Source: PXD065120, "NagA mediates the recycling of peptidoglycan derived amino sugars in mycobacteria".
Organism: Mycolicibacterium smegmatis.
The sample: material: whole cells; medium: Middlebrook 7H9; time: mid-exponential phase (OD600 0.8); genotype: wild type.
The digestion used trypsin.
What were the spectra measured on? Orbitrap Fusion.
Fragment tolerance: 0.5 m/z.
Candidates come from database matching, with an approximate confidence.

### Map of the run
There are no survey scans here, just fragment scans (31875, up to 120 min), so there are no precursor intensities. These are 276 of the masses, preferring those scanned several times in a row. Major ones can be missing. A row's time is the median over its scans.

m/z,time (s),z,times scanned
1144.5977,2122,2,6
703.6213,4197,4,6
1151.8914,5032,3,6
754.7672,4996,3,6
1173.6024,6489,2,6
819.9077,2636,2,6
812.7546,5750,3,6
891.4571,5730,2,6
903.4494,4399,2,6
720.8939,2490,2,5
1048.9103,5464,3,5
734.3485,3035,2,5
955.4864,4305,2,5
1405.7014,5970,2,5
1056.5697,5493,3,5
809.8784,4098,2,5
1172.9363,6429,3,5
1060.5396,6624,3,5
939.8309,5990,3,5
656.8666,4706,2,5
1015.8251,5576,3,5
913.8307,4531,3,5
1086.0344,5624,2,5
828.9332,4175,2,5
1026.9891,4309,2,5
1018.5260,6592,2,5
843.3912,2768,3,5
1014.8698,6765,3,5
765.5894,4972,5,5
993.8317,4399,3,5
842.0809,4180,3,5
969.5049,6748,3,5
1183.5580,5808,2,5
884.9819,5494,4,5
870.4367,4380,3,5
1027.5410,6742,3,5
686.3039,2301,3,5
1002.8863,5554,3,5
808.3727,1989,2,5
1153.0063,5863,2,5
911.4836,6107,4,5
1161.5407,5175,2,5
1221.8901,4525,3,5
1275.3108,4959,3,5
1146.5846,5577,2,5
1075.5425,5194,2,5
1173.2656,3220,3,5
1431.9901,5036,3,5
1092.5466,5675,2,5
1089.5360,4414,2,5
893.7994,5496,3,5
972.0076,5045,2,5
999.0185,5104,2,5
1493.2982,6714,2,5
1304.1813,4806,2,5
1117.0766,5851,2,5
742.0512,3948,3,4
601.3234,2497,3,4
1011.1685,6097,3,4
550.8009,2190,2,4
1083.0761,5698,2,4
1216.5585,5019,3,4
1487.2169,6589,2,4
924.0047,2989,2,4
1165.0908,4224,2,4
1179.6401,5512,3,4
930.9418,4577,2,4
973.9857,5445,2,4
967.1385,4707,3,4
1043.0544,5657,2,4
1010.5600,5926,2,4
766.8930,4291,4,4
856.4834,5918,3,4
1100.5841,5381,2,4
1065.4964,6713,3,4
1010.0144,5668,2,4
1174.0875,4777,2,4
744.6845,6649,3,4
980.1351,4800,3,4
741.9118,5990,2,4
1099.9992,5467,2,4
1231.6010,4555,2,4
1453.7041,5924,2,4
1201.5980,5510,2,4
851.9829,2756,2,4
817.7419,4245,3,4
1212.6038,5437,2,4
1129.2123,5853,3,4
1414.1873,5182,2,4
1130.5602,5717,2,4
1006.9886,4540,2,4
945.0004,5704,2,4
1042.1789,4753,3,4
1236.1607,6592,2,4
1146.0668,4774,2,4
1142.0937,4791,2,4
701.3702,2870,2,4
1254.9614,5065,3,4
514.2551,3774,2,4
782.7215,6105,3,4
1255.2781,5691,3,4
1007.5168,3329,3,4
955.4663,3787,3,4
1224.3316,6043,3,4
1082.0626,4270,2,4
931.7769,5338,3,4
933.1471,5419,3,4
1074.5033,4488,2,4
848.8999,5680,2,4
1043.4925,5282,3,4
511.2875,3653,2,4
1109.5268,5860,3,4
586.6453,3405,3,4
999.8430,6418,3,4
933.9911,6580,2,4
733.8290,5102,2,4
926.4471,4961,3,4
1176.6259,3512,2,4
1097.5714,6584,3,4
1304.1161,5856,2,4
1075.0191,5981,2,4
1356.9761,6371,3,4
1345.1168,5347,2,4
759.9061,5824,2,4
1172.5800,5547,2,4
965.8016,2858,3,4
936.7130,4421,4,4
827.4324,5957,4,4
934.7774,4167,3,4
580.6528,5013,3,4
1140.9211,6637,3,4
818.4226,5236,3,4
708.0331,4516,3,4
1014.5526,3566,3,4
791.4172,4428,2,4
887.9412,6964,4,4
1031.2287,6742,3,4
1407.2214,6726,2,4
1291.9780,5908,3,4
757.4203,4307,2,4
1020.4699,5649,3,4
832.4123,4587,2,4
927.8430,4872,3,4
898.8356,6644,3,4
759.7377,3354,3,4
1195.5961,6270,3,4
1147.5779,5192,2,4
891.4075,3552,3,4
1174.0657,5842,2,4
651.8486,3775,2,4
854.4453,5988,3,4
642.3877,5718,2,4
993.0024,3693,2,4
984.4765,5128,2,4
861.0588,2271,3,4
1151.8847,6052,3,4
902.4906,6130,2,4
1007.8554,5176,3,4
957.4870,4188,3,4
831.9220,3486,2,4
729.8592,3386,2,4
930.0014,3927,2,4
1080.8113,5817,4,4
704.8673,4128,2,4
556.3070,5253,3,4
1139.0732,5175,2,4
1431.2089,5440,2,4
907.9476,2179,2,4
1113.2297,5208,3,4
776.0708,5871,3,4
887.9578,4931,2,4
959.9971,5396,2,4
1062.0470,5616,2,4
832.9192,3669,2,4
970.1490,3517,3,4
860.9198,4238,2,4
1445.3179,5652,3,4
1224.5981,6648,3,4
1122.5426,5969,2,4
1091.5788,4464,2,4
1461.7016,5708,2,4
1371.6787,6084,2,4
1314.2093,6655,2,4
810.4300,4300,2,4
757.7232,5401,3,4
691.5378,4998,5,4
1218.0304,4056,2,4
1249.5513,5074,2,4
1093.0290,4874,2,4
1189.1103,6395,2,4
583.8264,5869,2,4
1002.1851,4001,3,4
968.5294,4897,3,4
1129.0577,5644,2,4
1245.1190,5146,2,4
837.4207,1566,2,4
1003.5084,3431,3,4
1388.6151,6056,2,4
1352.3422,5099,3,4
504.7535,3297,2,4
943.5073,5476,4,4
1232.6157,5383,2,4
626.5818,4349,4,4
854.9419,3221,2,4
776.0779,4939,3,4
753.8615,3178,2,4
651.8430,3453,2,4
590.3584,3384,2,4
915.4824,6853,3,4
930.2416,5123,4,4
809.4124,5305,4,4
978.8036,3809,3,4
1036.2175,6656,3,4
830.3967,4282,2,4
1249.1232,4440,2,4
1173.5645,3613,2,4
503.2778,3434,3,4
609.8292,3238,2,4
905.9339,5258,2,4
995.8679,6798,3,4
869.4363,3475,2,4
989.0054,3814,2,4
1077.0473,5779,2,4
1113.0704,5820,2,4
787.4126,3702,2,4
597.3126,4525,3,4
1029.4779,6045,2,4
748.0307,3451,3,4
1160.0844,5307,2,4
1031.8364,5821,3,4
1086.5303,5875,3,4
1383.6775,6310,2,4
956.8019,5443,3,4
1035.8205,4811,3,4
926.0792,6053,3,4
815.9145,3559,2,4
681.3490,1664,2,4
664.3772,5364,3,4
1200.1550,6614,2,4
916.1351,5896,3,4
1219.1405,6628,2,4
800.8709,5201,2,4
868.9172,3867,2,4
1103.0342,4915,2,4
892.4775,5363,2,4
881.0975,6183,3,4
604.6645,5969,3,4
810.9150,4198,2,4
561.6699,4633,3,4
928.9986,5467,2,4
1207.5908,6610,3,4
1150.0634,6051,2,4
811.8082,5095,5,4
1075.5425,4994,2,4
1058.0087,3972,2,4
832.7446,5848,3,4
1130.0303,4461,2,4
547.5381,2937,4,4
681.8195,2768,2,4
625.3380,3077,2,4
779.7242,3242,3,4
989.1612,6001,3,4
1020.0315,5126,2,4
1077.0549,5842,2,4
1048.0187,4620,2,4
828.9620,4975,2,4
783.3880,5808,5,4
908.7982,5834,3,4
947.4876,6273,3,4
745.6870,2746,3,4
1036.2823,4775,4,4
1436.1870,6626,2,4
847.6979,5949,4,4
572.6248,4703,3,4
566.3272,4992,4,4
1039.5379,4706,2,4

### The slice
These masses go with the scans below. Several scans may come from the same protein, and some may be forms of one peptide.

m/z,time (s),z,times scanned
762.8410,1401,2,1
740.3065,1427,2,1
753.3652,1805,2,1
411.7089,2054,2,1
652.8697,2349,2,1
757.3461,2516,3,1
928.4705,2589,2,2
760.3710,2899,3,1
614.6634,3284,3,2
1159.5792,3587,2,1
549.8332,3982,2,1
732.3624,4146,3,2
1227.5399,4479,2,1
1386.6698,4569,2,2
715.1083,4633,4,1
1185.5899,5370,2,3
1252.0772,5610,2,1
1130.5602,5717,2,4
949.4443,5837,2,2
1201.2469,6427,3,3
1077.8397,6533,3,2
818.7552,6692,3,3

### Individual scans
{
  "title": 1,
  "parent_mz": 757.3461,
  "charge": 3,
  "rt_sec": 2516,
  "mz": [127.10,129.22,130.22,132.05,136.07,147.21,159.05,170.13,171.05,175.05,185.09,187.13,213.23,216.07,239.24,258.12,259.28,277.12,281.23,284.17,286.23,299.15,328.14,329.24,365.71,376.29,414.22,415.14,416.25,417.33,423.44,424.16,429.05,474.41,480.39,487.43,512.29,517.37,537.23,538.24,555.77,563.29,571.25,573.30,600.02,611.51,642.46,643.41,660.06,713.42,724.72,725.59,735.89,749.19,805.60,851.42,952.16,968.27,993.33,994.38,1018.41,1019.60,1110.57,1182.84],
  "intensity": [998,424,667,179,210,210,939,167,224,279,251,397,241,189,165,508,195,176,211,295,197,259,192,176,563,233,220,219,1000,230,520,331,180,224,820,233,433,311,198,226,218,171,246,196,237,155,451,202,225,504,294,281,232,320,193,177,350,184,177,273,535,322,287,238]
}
Marked peaks: 147.21 y(1), 424.16 y(4), 571.25 y(5), 642.46 y(6), 713.42 y(7), 1018.41 y(10), 805.60 y(14)²⁺, 993.33 y(17)²⁺, 724.72 y(18)³⁺, 286.23 b(2), 129.22 y(1)-H2O, 258.12 a(2), 136.07 imm Y, 159.05 imm W, 643.41 y(6) isotope, 1019.60 y(10) isotope
Proposed peptides: {"VWTNC[Carbamidomethyl]YHQYPAHAAFGGYK": 0.99}
From: Probable aldehyde dehydrogenase (MSMEG_1543, A0QSN7)

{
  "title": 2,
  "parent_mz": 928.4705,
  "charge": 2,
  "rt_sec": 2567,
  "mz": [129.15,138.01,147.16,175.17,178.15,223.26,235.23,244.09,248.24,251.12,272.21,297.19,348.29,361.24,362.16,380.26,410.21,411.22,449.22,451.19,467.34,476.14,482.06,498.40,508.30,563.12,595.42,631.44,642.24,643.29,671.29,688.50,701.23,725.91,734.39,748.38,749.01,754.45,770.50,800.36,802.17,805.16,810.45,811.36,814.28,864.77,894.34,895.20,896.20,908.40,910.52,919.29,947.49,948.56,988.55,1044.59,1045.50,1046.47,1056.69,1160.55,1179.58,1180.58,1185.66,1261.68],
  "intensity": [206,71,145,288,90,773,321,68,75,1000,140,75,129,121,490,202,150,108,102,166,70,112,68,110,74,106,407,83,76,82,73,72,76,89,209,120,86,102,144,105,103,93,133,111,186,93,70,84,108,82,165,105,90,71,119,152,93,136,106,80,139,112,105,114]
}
Marked peaks: 147.16 y(1), 248.24 y(2), 361.24 y(3), 498.40 y(4), 595.42 y(5), 810.45 y(7), 1056.69 y(9), 1185.66 y(10), 251.12 b(2), 380.26 b(3), 451.19 b(4), 508.30 b(5), 671.29 b(6), 800.36 b(7), 947.49 b(8), 1046.47 b(9), 1160.55 b(10), 1261.68 b(11), 631.44 b(11)²⁺, 748.38 b(13)²⁺, 129.15 y(1)-H2O, 362.16 b(3)-H2O, 223.26 a(2), 643.29 a(6)
Proposed peptides: {"HLEAGYEFVNTPHITK": 0.99}
From: Threonine--tRNA ligase (thrS, A0QWG2)

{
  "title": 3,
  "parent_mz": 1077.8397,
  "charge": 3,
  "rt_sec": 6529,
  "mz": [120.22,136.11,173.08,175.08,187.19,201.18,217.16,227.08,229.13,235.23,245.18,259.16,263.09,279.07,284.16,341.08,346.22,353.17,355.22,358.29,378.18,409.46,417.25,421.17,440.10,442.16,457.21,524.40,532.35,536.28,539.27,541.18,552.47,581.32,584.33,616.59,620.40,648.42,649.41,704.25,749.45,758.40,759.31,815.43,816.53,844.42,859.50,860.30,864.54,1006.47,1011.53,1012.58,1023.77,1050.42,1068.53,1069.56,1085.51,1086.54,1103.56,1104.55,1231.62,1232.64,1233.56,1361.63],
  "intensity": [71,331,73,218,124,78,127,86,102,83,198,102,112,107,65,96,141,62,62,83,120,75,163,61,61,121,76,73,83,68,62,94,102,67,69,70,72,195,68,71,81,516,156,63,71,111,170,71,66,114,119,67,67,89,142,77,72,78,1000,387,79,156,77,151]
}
Marked peaks: 175.08 y(1), 417.25 y(3), 532.35 y(4), 758.40 y(6), 859.50 y(7), 1006.47 y(8), 1103.56 y(9), 552.47 y(9)²⁺, 1232.64 y(10), 1361.63 y(11), 284.16 b(3), 648.42 b(7), 749.45 b(8), 864.54 b(9), 1068.53 b(11), 1231.62 b(12), 1085.51 y(9)-H2O, 1086.54 y(9)-NH3, 620.40 a(7), 120.22 imm F, 136.11 imm Y, 649.41 b(7) isotope, 759.31 y(6) isotope, 1069.56 b(11) isotope, 1104.55 y(9) isotope, 1233.56 y(10) isotope
Proposed peptides: {"LGIGPPITDGFYYDFDVEEPFTPEDLER": 0.99}
From: Threonine--tRNA ligase (thrS, A0QWG2)

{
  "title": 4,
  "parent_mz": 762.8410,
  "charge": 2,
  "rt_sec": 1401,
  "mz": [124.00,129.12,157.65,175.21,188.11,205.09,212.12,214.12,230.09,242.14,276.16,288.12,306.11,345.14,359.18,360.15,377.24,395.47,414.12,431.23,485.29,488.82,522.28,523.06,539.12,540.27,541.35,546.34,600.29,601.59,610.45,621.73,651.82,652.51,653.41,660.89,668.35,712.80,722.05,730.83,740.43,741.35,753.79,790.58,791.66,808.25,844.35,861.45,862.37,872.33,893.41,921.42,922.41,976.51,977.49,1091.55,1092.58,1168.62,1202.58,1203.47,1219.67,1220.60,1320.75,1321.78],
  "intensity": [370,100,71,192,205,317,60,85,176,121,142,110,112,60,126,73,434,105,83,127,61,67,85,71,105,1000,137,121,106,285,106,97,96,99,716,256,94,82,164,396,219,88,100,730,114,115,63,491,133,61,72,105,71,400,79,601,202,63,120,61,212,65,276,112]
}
Marked peaks: 175.21 y(1), 276.16 y(2), 377.24 y(3), 540.27 y(4), 653.41 y(5), 790.58 y(6), 861.45 y(7), 431.23 y(7)²⁺, 976.51 y(8), 488.82 y(8)²⁺, 1091.55 y(9), 546.34 y(9)²⁺, 1219.67 y(10), 610.45 y(10)²⁺, 1320.75 y(11), 660.89 y(11)²⁺, 205.09 b(2), 306.11 b(3), 872.33 b(8), 359.18 y(3)-H2O, 522.28 y(4)-H2O, 1202.58 y(10)-NH3, 651.82 y(11)-H2O²⁺, 188.11 b(2)-NH3, 288.12 b(3)-H2O, 753.79 parent-H2O²⁺, 541.35 y(4) isotope, 791.66 y(6) isotope, 862.37 y(7) isotope, 977.49 y(8) isotope, 1092.58 y(9) isotope, 1203.47 y(10)-NH3 isotope, 1220.60 y(10) isotope, 1321.78 y(11) isotope
Proposed peptides: {"GM[Oxidation]TQDDAHIYTTR": 0.99}
From: Threonine--tRNA ligase (thrS, A0QWG2)

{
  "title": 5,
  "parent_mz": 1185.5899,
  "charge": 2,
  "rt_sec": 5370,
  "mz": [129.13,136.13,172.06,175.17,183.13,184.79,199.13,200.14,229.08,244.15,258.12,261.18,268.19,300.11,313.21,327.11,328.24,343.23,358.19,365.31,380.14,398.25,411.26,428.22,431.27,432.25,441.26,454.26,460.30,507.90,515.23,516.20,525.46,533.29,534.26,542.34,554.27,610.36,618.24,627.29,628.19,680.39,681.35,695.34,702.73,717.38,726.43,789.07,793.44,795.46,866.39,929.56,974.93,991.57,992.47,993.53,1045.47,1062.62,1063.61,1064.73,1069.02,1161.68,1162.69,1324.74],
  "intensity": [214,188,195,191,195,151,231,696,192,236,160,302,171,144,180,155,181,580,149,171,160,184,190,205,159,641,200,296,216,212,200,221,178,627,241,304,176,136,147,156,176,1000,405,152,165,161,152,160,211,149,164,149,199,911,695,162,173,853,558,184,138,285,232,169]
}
Marked peaks: 261.18 y(2), 432.25 y(4), 533.29 y(5), 680.39 y(6), 793.44 y(7), 991.57 y(9), 1062.62 y(10), 1161.68 y(11), 1324.74 y(12), 200.14 b(2), 313.21 b(3), 542.34 b(6), 129.13 y(1)-H2O, 244.15 y(2)-NH3, 358.19 y(3)-NH3, 183.13 b(2)-NH3, 866.39 b(10)-NH3, 172.06 a(2), 627.29 a(7), 136.13 imm Y, 534.26 y(5) isotope, 681.35 y(6) isotope, 992.47 y(9) isotope, 1063.61 y(10) isotope, 1162.69 y(11) isotope
Proposed peptides: {"AQLGGDLNGGYYVAPTIFTGNNK": 0.99}
From: Probable aldehyde dehydrogenase (MSMEG_1543, A0QSN7)

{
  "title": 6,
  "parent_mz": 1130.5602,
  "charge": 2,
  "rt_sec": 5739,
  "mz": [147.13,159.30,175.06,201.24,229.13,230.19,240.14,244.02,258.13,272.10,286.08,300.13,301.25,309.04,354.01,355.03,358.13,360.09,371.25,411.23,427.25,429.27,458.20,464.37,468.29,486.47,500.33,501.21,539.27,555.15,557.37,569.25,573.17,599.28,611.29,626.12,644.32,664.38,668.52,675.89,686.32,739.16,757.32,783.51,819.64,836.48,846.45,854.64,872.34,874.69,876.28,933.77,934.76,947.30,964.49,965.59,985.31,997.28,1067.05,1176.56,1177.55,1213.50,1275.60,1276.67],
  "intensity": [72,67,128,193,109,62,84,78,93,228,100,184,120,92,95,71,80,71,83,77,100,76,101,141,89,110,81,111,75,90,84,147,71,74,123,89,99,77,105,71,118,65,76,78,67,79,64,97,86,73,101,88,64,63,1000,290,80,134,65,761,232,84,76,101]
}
Marked peaks: 147.13 y(1), 464.37 y(4), 611.29 y(5), 964.49 y(10), 1176.56 y(12), 1275.60 y(13), 229.13 b(2), 300.13 b(3), 429.27 b(4), 500.33 b(5), 644.32 b(7), 757.32 b(8), 872.34 b(9), 664.38 y(6)-H2O, 411.23 b(4)-H2O, 569.25 b(6)-H2O, 201.24 a(2), 272.10 a(3), 965.59 y(10) isotope, 1177.55 y(12) isotope
Proposed peptides: {"EVAEASGLDLVPDPGGAAFYGPK": 0.99}
From: Threonine--tRNA ligase (thrS, A0QWG2)

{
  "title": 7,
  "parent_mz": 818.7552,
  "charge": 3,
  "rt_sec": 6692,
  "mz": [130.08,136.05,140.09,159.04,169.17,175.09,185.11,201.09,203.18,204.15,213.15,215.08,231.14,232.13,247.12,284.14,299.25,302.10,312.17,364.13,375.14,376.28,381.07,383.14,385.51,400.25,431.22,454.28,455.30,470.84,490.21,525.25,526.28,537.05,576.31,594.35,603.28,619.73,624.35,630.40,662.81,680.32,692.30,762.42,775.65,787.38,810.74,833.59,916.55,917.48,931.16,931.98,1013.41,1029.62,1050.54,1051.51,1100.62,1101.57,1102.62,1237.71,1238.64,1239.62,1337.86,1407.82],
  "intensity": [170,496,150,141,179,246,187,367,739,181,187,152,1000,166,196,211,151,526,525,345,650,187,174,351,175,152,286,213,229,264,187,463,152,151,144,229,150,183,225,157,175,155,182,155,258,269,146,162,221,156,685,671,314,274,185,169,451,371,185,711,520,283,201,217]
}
Marked peaks: 175.09 y(1), 375.14 y(3), 490.21 y(4), 603.28 y(5), 787.38 y(7), 916.55 y(8), 1029.62 y(9), 1100.62 y(10), 1237.71 y(11), 619.73 y(11)²⁺, 1407.82 y(13), 775.65 y(15)²⁺, 931.16 y(18)²⁺, 231.14 b(2), 302.10 b(3), 431.22 b(4), 594.35 b(5), 213.15 b(2)-H2O, 284.14 b(3)-H2O, 576.31 b(5)-H2O, 203.18 a(2), 136.05 imm Y, 376.28 y(3) isotope, 917.48 y(8) isotope, 1101.57 y(10) isotope, 1238.64 y(11) isotope
Proposed peptides: {"TEAEYPVDAAAVHAIEALIDSLR": 0.99}
From: Conserved hypothetical alanine rich protein (MSMEI_0053, I7F4G7)

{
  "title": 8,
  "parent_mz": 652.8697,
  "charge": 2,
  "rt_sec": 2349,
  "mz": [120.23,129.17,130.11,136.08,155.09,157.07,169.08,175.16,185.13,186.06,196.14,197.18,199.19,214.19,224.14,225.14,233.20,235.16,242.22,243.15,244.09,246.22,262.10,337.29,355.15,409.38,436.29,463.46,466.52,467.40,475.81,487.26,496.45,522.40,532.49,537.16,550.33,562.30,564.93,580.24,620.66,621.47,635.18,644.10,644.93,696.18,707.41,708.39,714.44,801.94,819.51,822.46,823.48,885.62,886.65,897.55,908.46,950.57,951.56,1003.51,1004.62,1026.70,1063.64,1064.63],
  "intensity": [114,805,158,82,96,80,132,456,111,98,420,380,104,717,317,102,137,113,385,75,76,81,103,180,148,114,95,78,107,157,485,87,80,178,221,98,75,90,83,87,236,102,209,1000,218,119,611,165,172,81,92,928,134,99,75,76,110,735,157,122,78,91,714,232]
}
Marked peaks: 175.16 y(1), 262.10 y(2), 409.38 y(3), 522.40 y(4), 707.41 y(6), 822.46 y(7), 950.57 y(8), 475.81 y(8)²⁺, 1063.64 y(9), 532.49 y(9)²⁺, 242.22 b(2), 355.15 b(3), 157.07 y(1)-H2O, 244.09 y(2)-H2O, 224.14 b(2)-H2O, 337.29 b(3)-H2O, 214.19 a(2), 644.10 parent-H2O²⁺, 120.23 imm F, 708.39 y(6) isotope, 823.48 y(7) isotope, 951.56 y(8) isotope, 1064.63 y(9) isotope
Proposed peptides: {"QIIKDGQLFSR": 0.99}
From: Threonine--tRNA ligase (thrS, A0QWG2)

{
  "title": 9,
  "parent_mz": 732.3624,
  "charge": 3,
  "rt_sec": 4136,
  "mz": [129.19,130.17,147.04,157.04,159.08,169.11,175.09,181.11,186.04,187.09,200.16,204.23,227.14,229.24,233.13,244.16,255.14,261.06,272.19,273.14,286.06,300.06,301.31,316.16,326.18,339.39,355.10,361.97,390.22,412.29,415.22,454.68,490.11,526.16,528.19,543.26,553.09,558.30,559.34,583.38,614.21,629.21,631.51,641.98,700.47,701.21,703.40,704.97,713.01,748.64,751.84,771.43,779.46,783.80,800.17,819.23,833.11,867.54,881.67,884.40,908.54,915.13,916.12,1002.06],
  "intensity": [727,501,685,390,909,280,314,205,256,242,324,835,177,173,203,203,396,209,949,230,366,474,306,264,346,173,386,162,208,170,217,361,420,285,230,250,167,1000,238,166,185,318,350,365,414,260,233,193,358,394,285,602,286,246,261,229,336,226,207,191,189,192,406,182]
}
Marked peaks: 204.23 y(2), 390.22 y(3), 558.30 y(5), 629.21 y(6), 700.47 y(7), 771.43 y(8), 908.54 y(9), 583.38 y(12)²⁺, 175.09 b(2), 490.11 b(5), 713.01 b(14)²⁺, 748.64 b(15)²⁺, 783.80 b(16)²⁺, 129.19 y(1)-H2O, 186.04 y(2)-H2O, 157.04 b(2)-H2O, 286.06 b(3)-H2O, 147.04 y(1) or a(2), 159.08 imm W, 559.34 y(5) isotope
Proposed peptides: {"SSEADIDKALDAAHAAAPAWGK": 0.99}
From: Probable aldehyde dehydrogenase (MSMEG_1543, A0QSN7)

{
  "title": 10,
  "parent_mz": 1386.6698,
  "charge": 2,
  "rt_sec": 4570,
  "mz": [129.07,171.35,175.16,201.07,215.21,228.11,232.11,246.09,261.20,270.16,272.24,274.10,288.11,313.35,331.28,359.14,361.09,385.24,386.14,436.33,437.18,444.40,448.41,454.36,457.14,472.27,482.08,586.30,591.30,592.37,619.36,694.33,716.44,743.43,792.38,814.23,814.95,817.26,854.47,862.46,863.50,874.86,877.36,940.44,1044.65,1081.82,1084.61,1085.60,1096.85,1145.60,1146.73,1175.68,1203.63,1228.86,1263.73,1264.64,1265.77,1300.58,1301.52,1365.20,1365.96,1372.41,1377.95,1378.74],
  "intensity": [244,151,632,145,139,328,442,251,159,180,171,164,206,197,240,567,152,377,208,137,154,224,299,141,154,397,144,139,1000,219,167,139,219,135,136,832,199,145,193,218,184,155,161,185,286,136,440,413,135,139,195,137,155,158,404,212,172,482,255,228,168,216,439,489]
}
Marked peaks: 175.16 y(1), 232.11 y(2), 361.09 y(3), 591.30 y(5), 1044.65 y(10), 1145.60 y(11), 270.16 b(2), 385.24 b(3), 1084.61 b(9), 1300.58 b(11), 215.21 y(2)-NH3, 472.27 y(4)-H2O, 854.47 b(7)-H2O, 743.43 a(6), 1377.95 parent-H2O²⁺, 592.37 y(5) isotope, 1301.52 b(11) isotope
Proposed peptides: {"LRDLSWTPDTDVEVTPVAADTEEGR": 0.90}
From: Threonine--tRNA ligase (thrS, A0QWG2)

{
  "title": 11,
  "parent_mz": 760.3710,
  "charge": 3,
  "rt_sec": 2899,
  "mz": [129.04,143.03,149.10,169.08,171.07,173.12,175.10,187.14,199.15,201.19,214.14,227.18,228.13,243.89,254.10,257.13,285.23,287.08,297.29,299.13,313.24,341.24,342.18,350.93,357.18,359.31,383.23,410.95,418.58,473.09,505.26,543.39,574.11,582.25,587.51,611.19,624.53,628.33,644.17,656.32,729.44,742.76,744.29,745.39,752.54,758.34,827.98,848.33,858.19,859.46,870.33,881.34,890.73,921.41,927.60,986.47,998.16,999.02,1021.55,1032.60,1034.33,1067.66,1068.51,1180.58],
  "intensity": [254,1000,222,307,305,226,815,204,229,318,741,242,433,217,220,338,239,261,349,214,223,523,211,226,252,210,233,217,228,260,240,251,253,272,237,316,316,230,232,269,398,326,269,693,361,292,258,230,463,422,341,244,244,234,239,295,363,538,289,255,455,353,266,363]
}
Marked peaks: 175.10 y(1), 745.39 y(8), 1021.55 y(10), 890.73 y(18)²⁺, 998.16 y(21)²⁺, 143.03 b(2), 214.14 b(3), 285.23 b(4) or y(2)-H2O
Proposed peptides: {"AAAAGGTSAMAGGHFYLGGGTAVQR": 0.99}
From: Fumarate reductase/succinate dehydrogenase (MSMEI_3570, I7FMU0)

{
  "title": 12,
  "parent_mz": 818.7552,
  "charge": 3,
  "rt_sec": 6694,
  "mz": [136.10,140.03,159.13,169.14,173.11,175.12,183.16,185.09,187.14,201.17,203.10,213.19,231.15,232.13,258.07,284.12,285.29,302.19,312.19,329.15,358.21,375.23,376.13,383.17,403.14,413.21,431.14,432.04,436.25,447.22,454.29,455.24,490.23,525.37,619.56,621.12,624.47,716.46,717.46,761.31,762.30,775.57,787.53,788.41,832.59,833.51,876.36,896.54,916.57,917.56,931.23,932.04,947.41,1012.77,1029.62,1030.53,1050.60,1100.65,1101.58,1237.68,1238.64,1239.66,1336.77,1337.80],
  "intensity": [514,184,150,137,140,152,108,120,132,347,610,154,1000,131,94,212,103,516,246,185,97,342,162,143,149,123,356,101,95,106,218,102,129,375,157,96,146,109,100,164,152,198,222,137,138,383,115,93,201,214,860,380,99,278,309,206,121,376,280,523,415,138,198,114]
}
The same precursor as scan 7 and at about the same time. The peaks in common include that scan's y(7), y(8), y(9), y(10), y(11), y(11)²⁺, y(15)²⁺ and y(18)²⁺.
Marked peaks: 175.12 y(1), 375.23 y(3), 490.23 y(4), 716.46 y(6), 787.53 y(7), 916.57 y(8), 1029.62 y(9), 1100.65 y(10), 1237.68 y(11), 619.56 y(11)²⁺, 1336.77 y(12), 775.57 y(15)²⁺, 931.23 y(18)²⁺, 621.12 y(18)³⁺, 1012.77 y(19)²⁺, 231.15 b(2), 302.19 b(3), 431.14 b(4), 358.21 y(3)-NH3, 213.19 b(2)-H2O, 284.12 b(3)-H2O, 413.21 b(4)-H2O, 917.56 b(18)-H2O²⁺, 203.10 a(2), 136.10 imm Y, 432.04 b(4) isotope, 788.41 y(7) isotope, 1030.53 y(9) isotope, 1101.58 y(10) isotope, 1238.64 y(11) isotope, 1337.80 y(12) isotope
Proposed peptides: {"TEAEYPVDAAAVHAIEALIDSLR": 0.99}
From: Conserved hypothetical alanine rich protein (MSMEI_0053, I7F4G7)

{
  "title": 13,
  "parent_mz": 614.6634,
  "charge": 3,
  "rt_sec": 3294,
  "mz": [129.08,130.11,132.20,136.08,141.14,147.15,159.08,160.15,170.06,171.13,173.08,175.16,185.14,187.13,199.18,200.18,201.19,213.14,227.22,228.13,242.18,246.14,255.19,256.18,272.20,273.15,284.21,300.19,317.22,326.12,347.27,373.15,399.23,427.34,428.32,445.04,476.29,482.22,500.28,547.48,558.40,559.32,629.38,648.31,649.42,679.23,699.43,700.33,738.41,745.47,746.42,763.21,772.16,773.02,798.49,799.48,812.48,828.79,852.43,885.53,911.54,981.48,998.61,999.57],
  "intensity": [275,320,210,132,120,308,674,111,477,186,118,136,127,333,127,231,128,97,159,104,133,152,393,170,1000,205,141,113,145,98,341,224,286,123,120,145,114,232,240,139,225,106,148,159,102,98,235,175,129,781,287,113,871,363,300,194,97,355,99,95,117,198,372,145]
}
Marked peaks: 147.15 y(1), 246.14 y(2), 347.27 y(3), 476.29 y(4), 547.48 y(5), 648.31 y(6), 745.47 y(7), 679.23 y(12)²⁺, 772.16 y(14)²⁺, 828.79 y(15)²⁺, 300.19 b(2), 998.61 b(8), 129.08 y(1)-H2O, 738.41 b(6)-NH3, 852.43 b(7)-NH3, 272.20 a(2), 159.08 imm W, 746.42 y(7) isotope, 999.57 b(8) isotope
Proposed peptides: {"WIADRINEVPTAETVK": 0.99}
From: Threonine--tRNA ligase (thrS, A0QWG2)

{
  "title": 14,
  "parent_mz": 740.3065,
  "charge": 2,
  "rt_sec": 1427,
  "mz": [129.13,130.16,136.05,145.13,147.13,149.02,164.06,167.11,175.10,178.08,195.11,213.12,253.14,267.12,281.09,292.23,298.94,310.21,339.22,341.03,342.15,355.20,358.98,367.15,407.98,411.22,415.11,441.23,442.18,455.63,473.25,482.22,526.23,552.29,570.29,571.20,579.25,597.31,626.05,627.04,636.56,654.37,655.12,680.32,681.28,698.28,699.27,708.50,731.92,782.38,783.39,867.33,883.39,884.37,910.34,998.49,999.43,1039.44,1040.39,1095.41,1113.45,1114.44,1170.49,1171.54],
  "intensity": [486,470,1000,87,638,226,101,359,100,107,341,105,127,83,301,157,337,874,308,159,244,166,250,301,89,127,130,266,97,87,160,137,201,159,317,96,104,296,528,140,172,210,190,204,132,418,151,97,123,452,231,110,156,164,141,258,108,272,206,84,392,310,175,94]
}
Marked peaks: 147.13 y(1), 310.21 y(2), 441.23 y(3), 570.29 y(4), 782.38 y(6), 883.39 y(7), 998.49 y(8), 1113.45 y(9), 626.05 y(10)²⁺, 654.37 y(11)²⁺, 367.15 b(4), 482.22 b(5), 597.31 b(6), 698.28 b(7), 910.34 b(9), 1039.44 b(10), 1170.49 b(11), 129.13 y(1)-H2O, 292.23 y(2)-H2O, 552.29 y(4)-H2O, 1095.41 y(9)-H2O, 579.25 b(6)-H2O, 680.32 b(7)-H2O, 145.13 a(2), 339.22 a(4), 136.05 imm Y, 442.18 y(3) isotope, 571.20 y(4) isotope, 699.27 b(7) isotope, 783.39 y(6) isotope, 999.43 y(8) isotope, 1040.39 b(10) isotope, 1114.44 y(9) isotope, 1171.54 b(11) isotope
Proposed peptides: {"ATGHDDTPDEMYK": 0.99}
From: Fumarate reductase/succinate dehydrogenase (MSMEI_3570, I7FMU0)

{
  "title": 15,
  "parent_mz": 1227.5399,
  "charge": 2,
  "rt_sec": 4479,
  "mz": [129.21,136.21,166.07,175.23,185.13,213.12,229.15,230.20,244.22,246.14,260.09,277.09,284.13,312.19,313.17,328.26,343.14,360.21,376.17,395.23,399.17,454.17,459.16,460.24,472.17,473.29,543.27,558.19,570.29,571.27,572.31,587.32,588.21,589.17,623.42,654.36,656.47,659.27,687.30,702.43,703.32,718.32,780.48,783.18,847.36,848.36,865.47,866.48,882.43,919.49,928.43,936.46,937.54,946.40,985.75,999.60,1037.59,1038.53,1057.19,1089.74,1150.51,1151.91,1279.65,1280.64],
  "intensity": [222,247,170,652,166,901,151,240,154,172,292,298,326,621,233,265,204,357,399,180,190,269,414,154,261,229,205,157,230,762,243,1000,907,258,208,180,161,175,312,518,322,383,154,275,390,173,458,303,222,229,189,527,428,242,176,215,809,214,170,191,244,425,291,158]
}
Marked peaks: 175.23 y(1), 246.14 y(2), 360.21 y(3), 473.29 y(4), 587.32 y(5), 702.43 y(6), 865.47 y(7), 936.46 y(8), 1037.59 y(9), 1150.51 y(10), 1279.65 y(11), 260.09 b(3), 472.17 b(5), 571.27 b(6), 718.32 b(7), 847.36 b(8), 946.40 b(9), 229.15 y(2)-NH3, 570.29 y(5)-NH3, 919.49 y(8)-NH3, 454.17 b(5)-H2O, 928.43 b(9)-H2O, 543.27 a(6), 136.21 imm Y, 572.31 b(6) isotope, 848.36 b(8) isotope, 866.48 y(7) isotope, 1038.53 y(9) isotope, 1280.64 y(11) isotope
Proposed peptides: {"SGDPDVM[Oxidation]EVGGDELTAYDNLNAR": 0.99}
From: Threonine--tRNA ligase (thrS, A0QWG2)

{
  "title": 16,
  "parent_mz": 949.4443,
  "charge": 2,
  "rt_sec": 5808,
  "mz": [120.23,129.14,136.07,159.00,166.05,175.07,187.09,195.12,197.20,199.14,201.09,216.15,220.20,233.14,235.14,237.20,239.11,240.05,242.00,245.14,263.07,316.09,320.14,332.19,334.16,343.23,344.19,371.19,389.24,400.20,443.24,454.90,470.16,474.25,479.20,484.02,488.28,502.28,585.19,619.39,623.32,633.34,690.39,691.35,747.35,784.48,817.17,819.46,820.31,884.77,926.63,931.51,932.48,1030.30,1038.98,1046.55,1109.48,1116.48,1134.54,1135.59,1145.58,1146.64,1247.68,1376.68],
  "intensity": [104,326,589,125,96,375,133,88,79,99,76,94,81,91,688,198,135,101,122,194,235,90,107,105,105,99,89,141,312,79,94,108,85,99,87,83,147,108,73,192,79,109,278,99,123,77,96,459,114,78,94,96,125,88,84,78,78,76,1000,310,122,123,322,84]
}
Marked peaks: 175.07 y(1), 389.24 y(3), 619.39 y(5), 690.39 y(6), 819.46 y(7), 1134.54 y(9), 1247.68 y(10), 1376.68 y(11), 263.07 b(2), 320.14 b(3), 371.19 y(3)-H2O, 1116.48 y(9)-H2O, 245.14 b(2)-H2O, 633.34 b(6)-H2O, 747.35 b(7)-NH3, 932.48 b(8)-H2O, 235.14 a(2), 623.32 a(6), 159.00 imm W, 691.35 y(6) isotope, 820.31 y(7) isotope, 1135.59 y(9) isotope
Proposed peptides: {"YVGSDEIWEEATETLR": 0.99}
From: Threonine--tRNA ligase (thrS, A0QWG2)

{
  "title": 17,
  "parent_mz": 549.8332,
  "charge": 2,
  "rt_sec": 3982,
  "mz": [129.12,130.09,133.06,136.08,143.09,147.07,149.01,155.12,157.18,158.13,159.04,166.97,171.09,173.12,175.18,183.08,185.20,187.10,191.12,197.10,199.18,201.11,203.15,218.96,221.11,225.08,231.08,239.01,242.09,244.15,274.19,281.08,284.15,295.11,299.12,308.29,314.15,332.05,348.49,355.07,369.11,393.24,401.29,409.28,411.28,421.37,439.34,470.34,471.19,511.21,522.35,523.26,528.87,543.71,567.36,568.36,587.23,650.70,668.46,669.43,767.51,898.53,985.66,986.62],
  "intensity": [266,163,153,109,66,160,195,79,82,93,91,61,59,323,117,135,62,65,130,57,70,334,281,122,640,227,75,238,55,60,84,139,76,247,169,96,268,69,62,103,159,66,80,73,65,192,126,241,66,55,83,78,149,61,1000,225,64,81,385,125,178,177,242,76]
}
Marked peaks: 147.07 y(1), 470.34 y(4), 567.36 y(5), 284.15 y(5)²⁺, 668.46 y(6), 767.51 y(7), 898.53 y(8), 985.66 y(9), 201.11 b(2), 332.05 b(3), 129.12 y(1)-H2O, 242.09 y(2)-H2O, 183.08 b(2)-H2O, 314.15 b(3)-H2O, 173.12 a(2), 471.19 y(4) isotope, 568.36 y(5) isotope, 669.43 y(6) isotope, 986.62 y(9) isotope
Proposed peptides: {"ISMVTPPLIK": 0.99}
From: Conserved hypothetical alanine rich protein (MSMEI_0053, I7F4G7)

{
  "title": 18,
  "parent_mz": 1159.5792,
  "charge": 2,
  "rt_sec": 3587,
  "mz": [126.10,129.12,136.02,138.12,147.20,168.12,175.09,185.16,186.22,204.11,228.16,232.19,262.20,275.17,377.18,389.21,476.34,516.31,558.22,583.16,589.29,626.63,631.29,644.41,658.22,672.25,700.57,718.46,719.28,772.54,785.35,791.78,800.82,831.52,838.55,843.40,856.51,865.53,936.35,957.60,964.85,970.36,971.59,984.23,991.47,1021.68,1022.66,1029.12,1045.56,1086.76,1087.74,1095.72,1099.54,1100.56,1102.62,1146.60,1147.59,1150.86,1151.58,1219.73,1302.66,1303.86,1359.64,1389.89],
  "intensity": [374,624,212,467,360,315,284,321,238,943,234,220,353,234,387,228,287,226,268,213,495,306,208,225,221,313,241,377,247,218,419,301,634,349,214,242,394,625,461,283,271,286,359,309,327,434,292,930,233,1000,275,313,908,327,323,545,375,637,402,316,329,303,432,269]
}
Marked peaks: 147.20 y(1), 262.20 y(2), 377.18 y(3), 476.34 y(4), 589.29 y(5), 718.46 y(6), 831.52 y(7), 1219.73 y(10), 672.25 b(6), 785.35 b(7), 856.51 b(8), 970.36 b(9), 1099.54 b(10), 1359.64 b(12), 865.53 b(15)²⁺, 971.59 b(17)²⁺, 1029.12 b(18)²⁺, 1086.76 b(19)²⁺, 129.12 y(1)-H2O, 838.55 b(8)-H2O, 644.41 a(6), 1150.86 parent-H2O²⁺, 136.02 imm Y, 1100.56 b(10) isotope
Proposed peptides: {"DAAREELANEPYKLELVDDK": 0.99}
From: Threonine--tRNA ligase (thrS, A0QWG2)

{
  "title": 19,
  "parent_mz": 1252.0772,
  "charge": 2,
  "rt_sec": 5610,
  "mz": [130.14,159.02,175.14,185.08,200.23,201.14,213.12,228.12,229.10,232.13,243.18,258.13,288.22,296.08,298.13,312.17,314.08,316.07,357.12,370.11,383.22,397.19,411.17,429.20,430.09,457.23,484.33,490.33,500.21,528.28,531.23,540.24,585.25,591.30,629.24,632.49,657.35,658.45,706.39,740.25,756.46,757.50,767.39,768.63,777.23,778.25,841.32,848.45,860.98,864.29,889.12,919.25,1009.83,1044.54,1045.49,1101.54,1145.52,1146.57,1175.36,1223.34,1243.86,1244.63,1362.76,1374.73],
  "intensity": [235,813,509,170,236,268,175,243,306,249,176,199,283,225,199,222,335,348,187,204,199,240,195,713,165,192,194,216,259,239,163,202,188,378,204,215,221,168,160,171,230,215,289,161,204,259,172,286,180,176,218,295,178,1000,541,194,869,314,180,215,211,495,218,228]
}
Compared with scan 10, this peptide measures about 269.19 Da lighter. Shared peaks include that scan's y(1), y(2), y(5), y(10) and y(11).
Marked peaks: 175.14 y(1), 232.13 y(2), 490.33 y(4), 591.30 y(5), 706.39 y(6), 777.23 y(7), 848.45 y(8), 1044.54 y(10), 1145.52 y(11), 1244.63 y(12), 229.10 b(2), 316.07 b(3), 298.13 b(3)-H2O, 484.33 b(4)-H2O, 585.25 b(5)-H2O, 201.14 a(2), 288.22 a(3), 159.02 imm W, 1045.49 y(10) isotope, 1146.57 y(11) isotope
Proposed peptides: {"DLSWTPDTDVEVTPVAADTEEGR": 0.99}
From: Threonine--tRNA ligase (thrS, A0QWG2)

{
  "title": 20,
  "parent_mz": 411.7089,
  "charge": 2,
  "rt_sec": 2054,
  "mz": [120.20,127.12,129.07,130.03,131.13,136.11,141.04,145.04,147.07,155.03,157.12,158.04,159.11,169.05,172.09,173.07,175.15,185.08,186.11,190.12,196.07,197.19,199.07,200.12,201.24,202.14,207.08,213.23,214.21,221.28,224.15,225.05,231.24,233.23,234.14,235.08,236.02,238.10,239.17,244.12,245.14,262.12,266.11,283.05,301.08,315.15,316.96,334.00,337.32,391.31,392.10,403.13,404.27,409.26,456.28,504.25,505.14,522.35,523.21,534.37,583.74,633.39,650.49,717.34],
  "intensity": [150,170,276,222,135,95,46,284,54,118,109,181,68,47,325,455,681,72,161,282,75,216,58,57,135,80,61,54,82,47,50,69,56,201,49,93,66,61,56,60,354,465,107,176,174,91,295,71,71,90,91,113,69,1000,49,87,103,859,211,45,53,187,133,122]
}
Against scan 8, the neutral mass is about 482.32 Da lighter. Recurring here: that scan's y(1), y(2), y(3) and y(4).
Marked peaks: 175.15 y(1), 262.12 y(2), 409.26 y(3), 522.35 y(4), 650.49 y(5), 173.07 b(2), 301.08 b(3), 157.12 y(1)-H2O, 244.12 y(2)-H2O, 245.14 y(2)-NH3, 633.39 y(5)-NH3, 155.03 b(2)-H2O, 283.05 b(3)-H2O, 145.04 a(2), 120.20 imm F, 523.21 y(4) isotope
Proposed peptides: {"DGQLFSR": 0.99}
From: Threonine--tRNA ligase (thrS, A0QWG2)

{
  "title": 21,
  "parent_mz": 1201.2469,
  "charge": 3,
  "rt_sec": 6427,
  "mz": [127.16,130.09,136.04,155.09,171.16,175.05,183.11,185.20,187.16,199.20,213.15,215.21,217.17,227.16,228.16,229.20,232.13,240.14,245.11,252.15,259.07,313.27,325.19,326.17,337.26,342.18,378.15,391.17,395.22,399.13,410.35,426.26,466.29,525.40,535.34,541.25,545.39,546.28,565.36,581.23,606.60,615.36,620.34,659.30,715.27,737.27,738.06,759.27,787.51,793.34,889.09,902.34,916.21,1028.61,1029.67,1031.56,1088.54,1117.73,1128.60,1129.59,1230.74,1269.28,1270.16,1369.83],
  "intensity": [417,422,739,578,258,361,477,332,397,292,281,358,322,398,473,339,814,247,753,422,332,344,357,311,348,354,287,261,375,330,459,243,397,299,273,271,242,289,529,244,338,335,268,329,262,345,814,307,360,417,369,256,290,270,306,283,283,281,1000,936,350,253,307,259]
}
Against scan 3, this peptide measures about 370.22 Da heavier. Shifted by that mass: that scan's y(1) to 545.39 (y(4) here), y(3) to 787.51 (y(6) here), y(4) to 902.34 (y(7) here), y(6) to 1128.60 (y(9) here).
Marked peaks: 545.39 y(4), 787.51 y(6), 902.34 y(7), 1031.56 y(8), 1128.60 y(9), 615.36 y(10)²⁺, 916.21 y(15)²⁺, 1369.83 y(22)²⁺, 171.16 b(2), 535.34 b(6), 620.34 a(7), 136.04 imm Y
Proposed peptides: {"LGIGPPITDGFYYDFDVEEPFTPEDLERLEK": 0.90}
From: Threonine--tRNA ligase (thrS, A0QWG2)

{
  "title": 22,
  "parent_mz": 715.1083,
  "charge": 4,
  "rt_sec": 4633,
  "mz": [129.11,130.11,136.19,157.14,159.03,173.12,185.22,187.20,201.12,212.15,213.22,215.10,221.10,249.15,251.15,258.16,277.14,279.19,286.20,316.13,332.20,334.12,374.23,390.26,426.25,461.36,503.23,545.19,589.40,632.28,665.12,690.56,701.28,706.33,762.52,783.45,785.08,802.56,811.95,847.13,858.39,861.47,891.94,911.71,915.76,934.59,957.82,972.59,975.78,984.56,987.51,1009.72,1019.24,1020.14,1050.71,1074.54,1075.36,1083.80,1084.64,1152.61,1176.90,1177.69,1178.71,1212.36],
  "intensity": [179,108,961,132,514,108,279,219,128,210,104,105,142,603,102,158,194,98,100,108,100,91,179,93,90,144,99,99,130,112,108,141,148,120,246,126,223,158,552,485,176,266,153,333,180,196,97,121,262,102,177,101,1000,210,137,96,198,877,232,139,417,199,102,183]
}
Marked peaks: 374.23 y(3), 503.23 y(4), 632.28 y(5), 858.39 y(7), 987.51 y(8), 847.13 y(14)²⁺, 911.71 y(15)²⁺, 975.78 y(16)²⁺, 1019.24 y(17)²⁺, 1083.80 y(18)²⁺, 1176.90 y(19)²⁺, 1212.36 y(20)²⁺, 915.76 y(23)³⁺, 277.14 b(2), 334.12 b(3), 157.14 y(1)-H2O, 286.20 y(2)-NH3, 316.13 b(3)-H2O, 249.15 a(2), 136.19 imm Y, 159.03 imm W
Proposed peptides: {"IYGTAWESQEALDRHLELIEEAQR": 0.99}
From: Threonine--tRNA ligase (thrS, A0QWG2)

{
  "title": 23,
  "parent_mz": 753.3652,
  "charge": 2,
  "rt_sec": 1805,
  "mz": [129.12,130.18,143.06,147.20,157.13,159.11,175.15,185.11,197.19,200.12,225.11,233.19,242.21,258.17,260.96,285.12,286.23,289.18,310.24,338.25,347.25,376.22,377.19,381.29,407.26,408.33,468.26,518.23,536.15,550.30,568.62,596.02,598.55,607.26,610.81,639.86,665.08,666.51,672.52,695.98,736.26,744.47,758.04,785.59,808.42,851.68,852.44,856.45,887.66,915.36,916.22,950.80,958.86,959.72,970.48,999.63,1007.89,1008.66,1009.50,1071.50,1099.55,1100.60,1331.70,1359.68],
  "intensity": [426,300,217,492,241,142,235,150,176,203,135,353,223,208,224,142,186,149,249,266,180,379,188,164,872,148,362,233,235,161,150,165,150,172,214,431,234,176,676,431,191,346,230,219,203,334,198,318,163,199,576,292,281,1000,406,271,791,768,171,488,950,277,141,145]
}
Against scan 18, this peptide measures about 812.43 Da lighter. The peaks in common include that scan's b(8), b(9), b(10), b(12) and y(1). Shifted by that mass: that scan's y(10) to 407.26 (y(3) here).
Marked peaks: 147.20 y(1), 310.24 y(2), 407.26 y(3), 695.98 y(12)²⁺, 258.17 b(3), 856.45 b(8), 970.48 b(9), 1099.55 b(10), 550.30 b(10)²⁺, 1359.68 b(12), 129.12 y(1)-H2O, 518.23 y(4)-H2O, 159.11 a(2), 1331.70 a(12), 744.47 parent-H2O²⁺, 408.33 y(3) isotope, 1100.60 b(10) isotope
Proposed peptides: {"DAAREELANEPYK": 0.99}
From: Threonine--tRNA ligase (thrS, A0QWG2)

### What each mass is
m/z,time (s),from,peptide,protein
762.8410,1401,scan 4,GM[Oxidation]TQDDAHIYTTR,thrS
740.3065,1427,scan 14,ATGHDDTPDEMYK,Fumarate reductase/succinate dehydrogenase (I7FMU0)
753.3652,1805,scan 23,DAAREELANEPYK,thrS
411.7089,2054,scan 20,DGQLFSR,thrS
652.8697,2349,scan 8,QIIKDGQLFSR,thrS
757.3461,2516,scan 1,VWTNC[Carbamidomethyl]YHQYPAHAAFGGYK,Probable aldehyde dehydrogenase (A0QSN7)
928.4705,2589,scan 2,HLEAGYEFVNTPHITK,thrS
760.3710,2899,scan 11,AAAAGGTSAMAGGHFYLGGGTAVQR,Fumarate reductase/succinate dehydrogenase (I7FMU0)
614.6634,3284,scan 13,WIADRINEVPTAETVK,thrS
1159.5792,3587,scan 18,DAAREELANEPYKLELVDDK,thrS
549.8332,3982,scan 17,ISMVTPPLIK,Conserved hypothetical alanine rich protein (I7F4G7)
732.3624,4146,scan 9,SSEADIDKALDAAHAAAPAWGK,Probable aldehyde dehydrogenase (A0QSN7)
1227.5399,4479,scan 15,SGDPDVM[Oxidation]EVGGDELTAYDNLNAR,thrS
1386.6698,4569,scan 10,LRDLSWTPDTDVEVTPVAADTEEGR,thrS
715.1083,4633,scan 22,IYGTAWESQEALDRHLELIEEAQR,thrS
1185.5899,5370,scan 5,AQLGGDLNGGYYVAPTIFTGNNK,Probable aldehyde dehydrogenase (A0QSN7)
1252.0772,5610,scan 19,DLSWTPDTDVEVTPVAADTEEGR,thrS
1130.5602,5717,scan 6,EVAEASGLDLVPDPGGAAFYGPK,thrS
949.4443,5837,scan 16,YVGSDEIWEEATETLR,thrS
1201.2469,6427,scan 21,LGIGPPITDGFYYDFDVEEPFTPEDLERLEK,thrS
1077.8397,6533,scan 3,LGIGPPITDGFYYDFDVEEPFTPEDLER,thrS
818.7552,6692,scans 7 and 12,TEAEYPVDAAAVHAIEALIDSLR,Conserved hypothetical alanine rich protein (I7F4G7)

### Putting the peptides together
- Scans 1, 5 and 9: 3 peptides of Probable aldehyde dehydrogenase (MSMEG_1543, A0QSN7). These scans cover residues 61-82, 381-403 and 462-480 of its 514 residues.
- Scans 2, 3, 4, 6, 8, 10, 13, 15, 16, 18, 19, 20, 21, 22 and 23: 15 peptides of Threonine--tRNA ligase (thrS, A0QWG2). These scans cover residues 49-73, 97-127, 131-141, 148-190, 236-259, 304-319, 410-422, 460-498 and 664-679 of its 684 residues.
- Scans 7, 12 and 17: 2 peptides of Conserved hypothetical alanine rich protein (MSMEI_0053, I7F4G7). These scans cover residues 213-222 and 278-300 of its 300 residues.
- Scans 11 and 14: 2 peptides of Fumarate reductase/succinate dehydrogenase (MSMEI_3570, I7FMU0). These scans cover residues 55-92 of its 499 residues.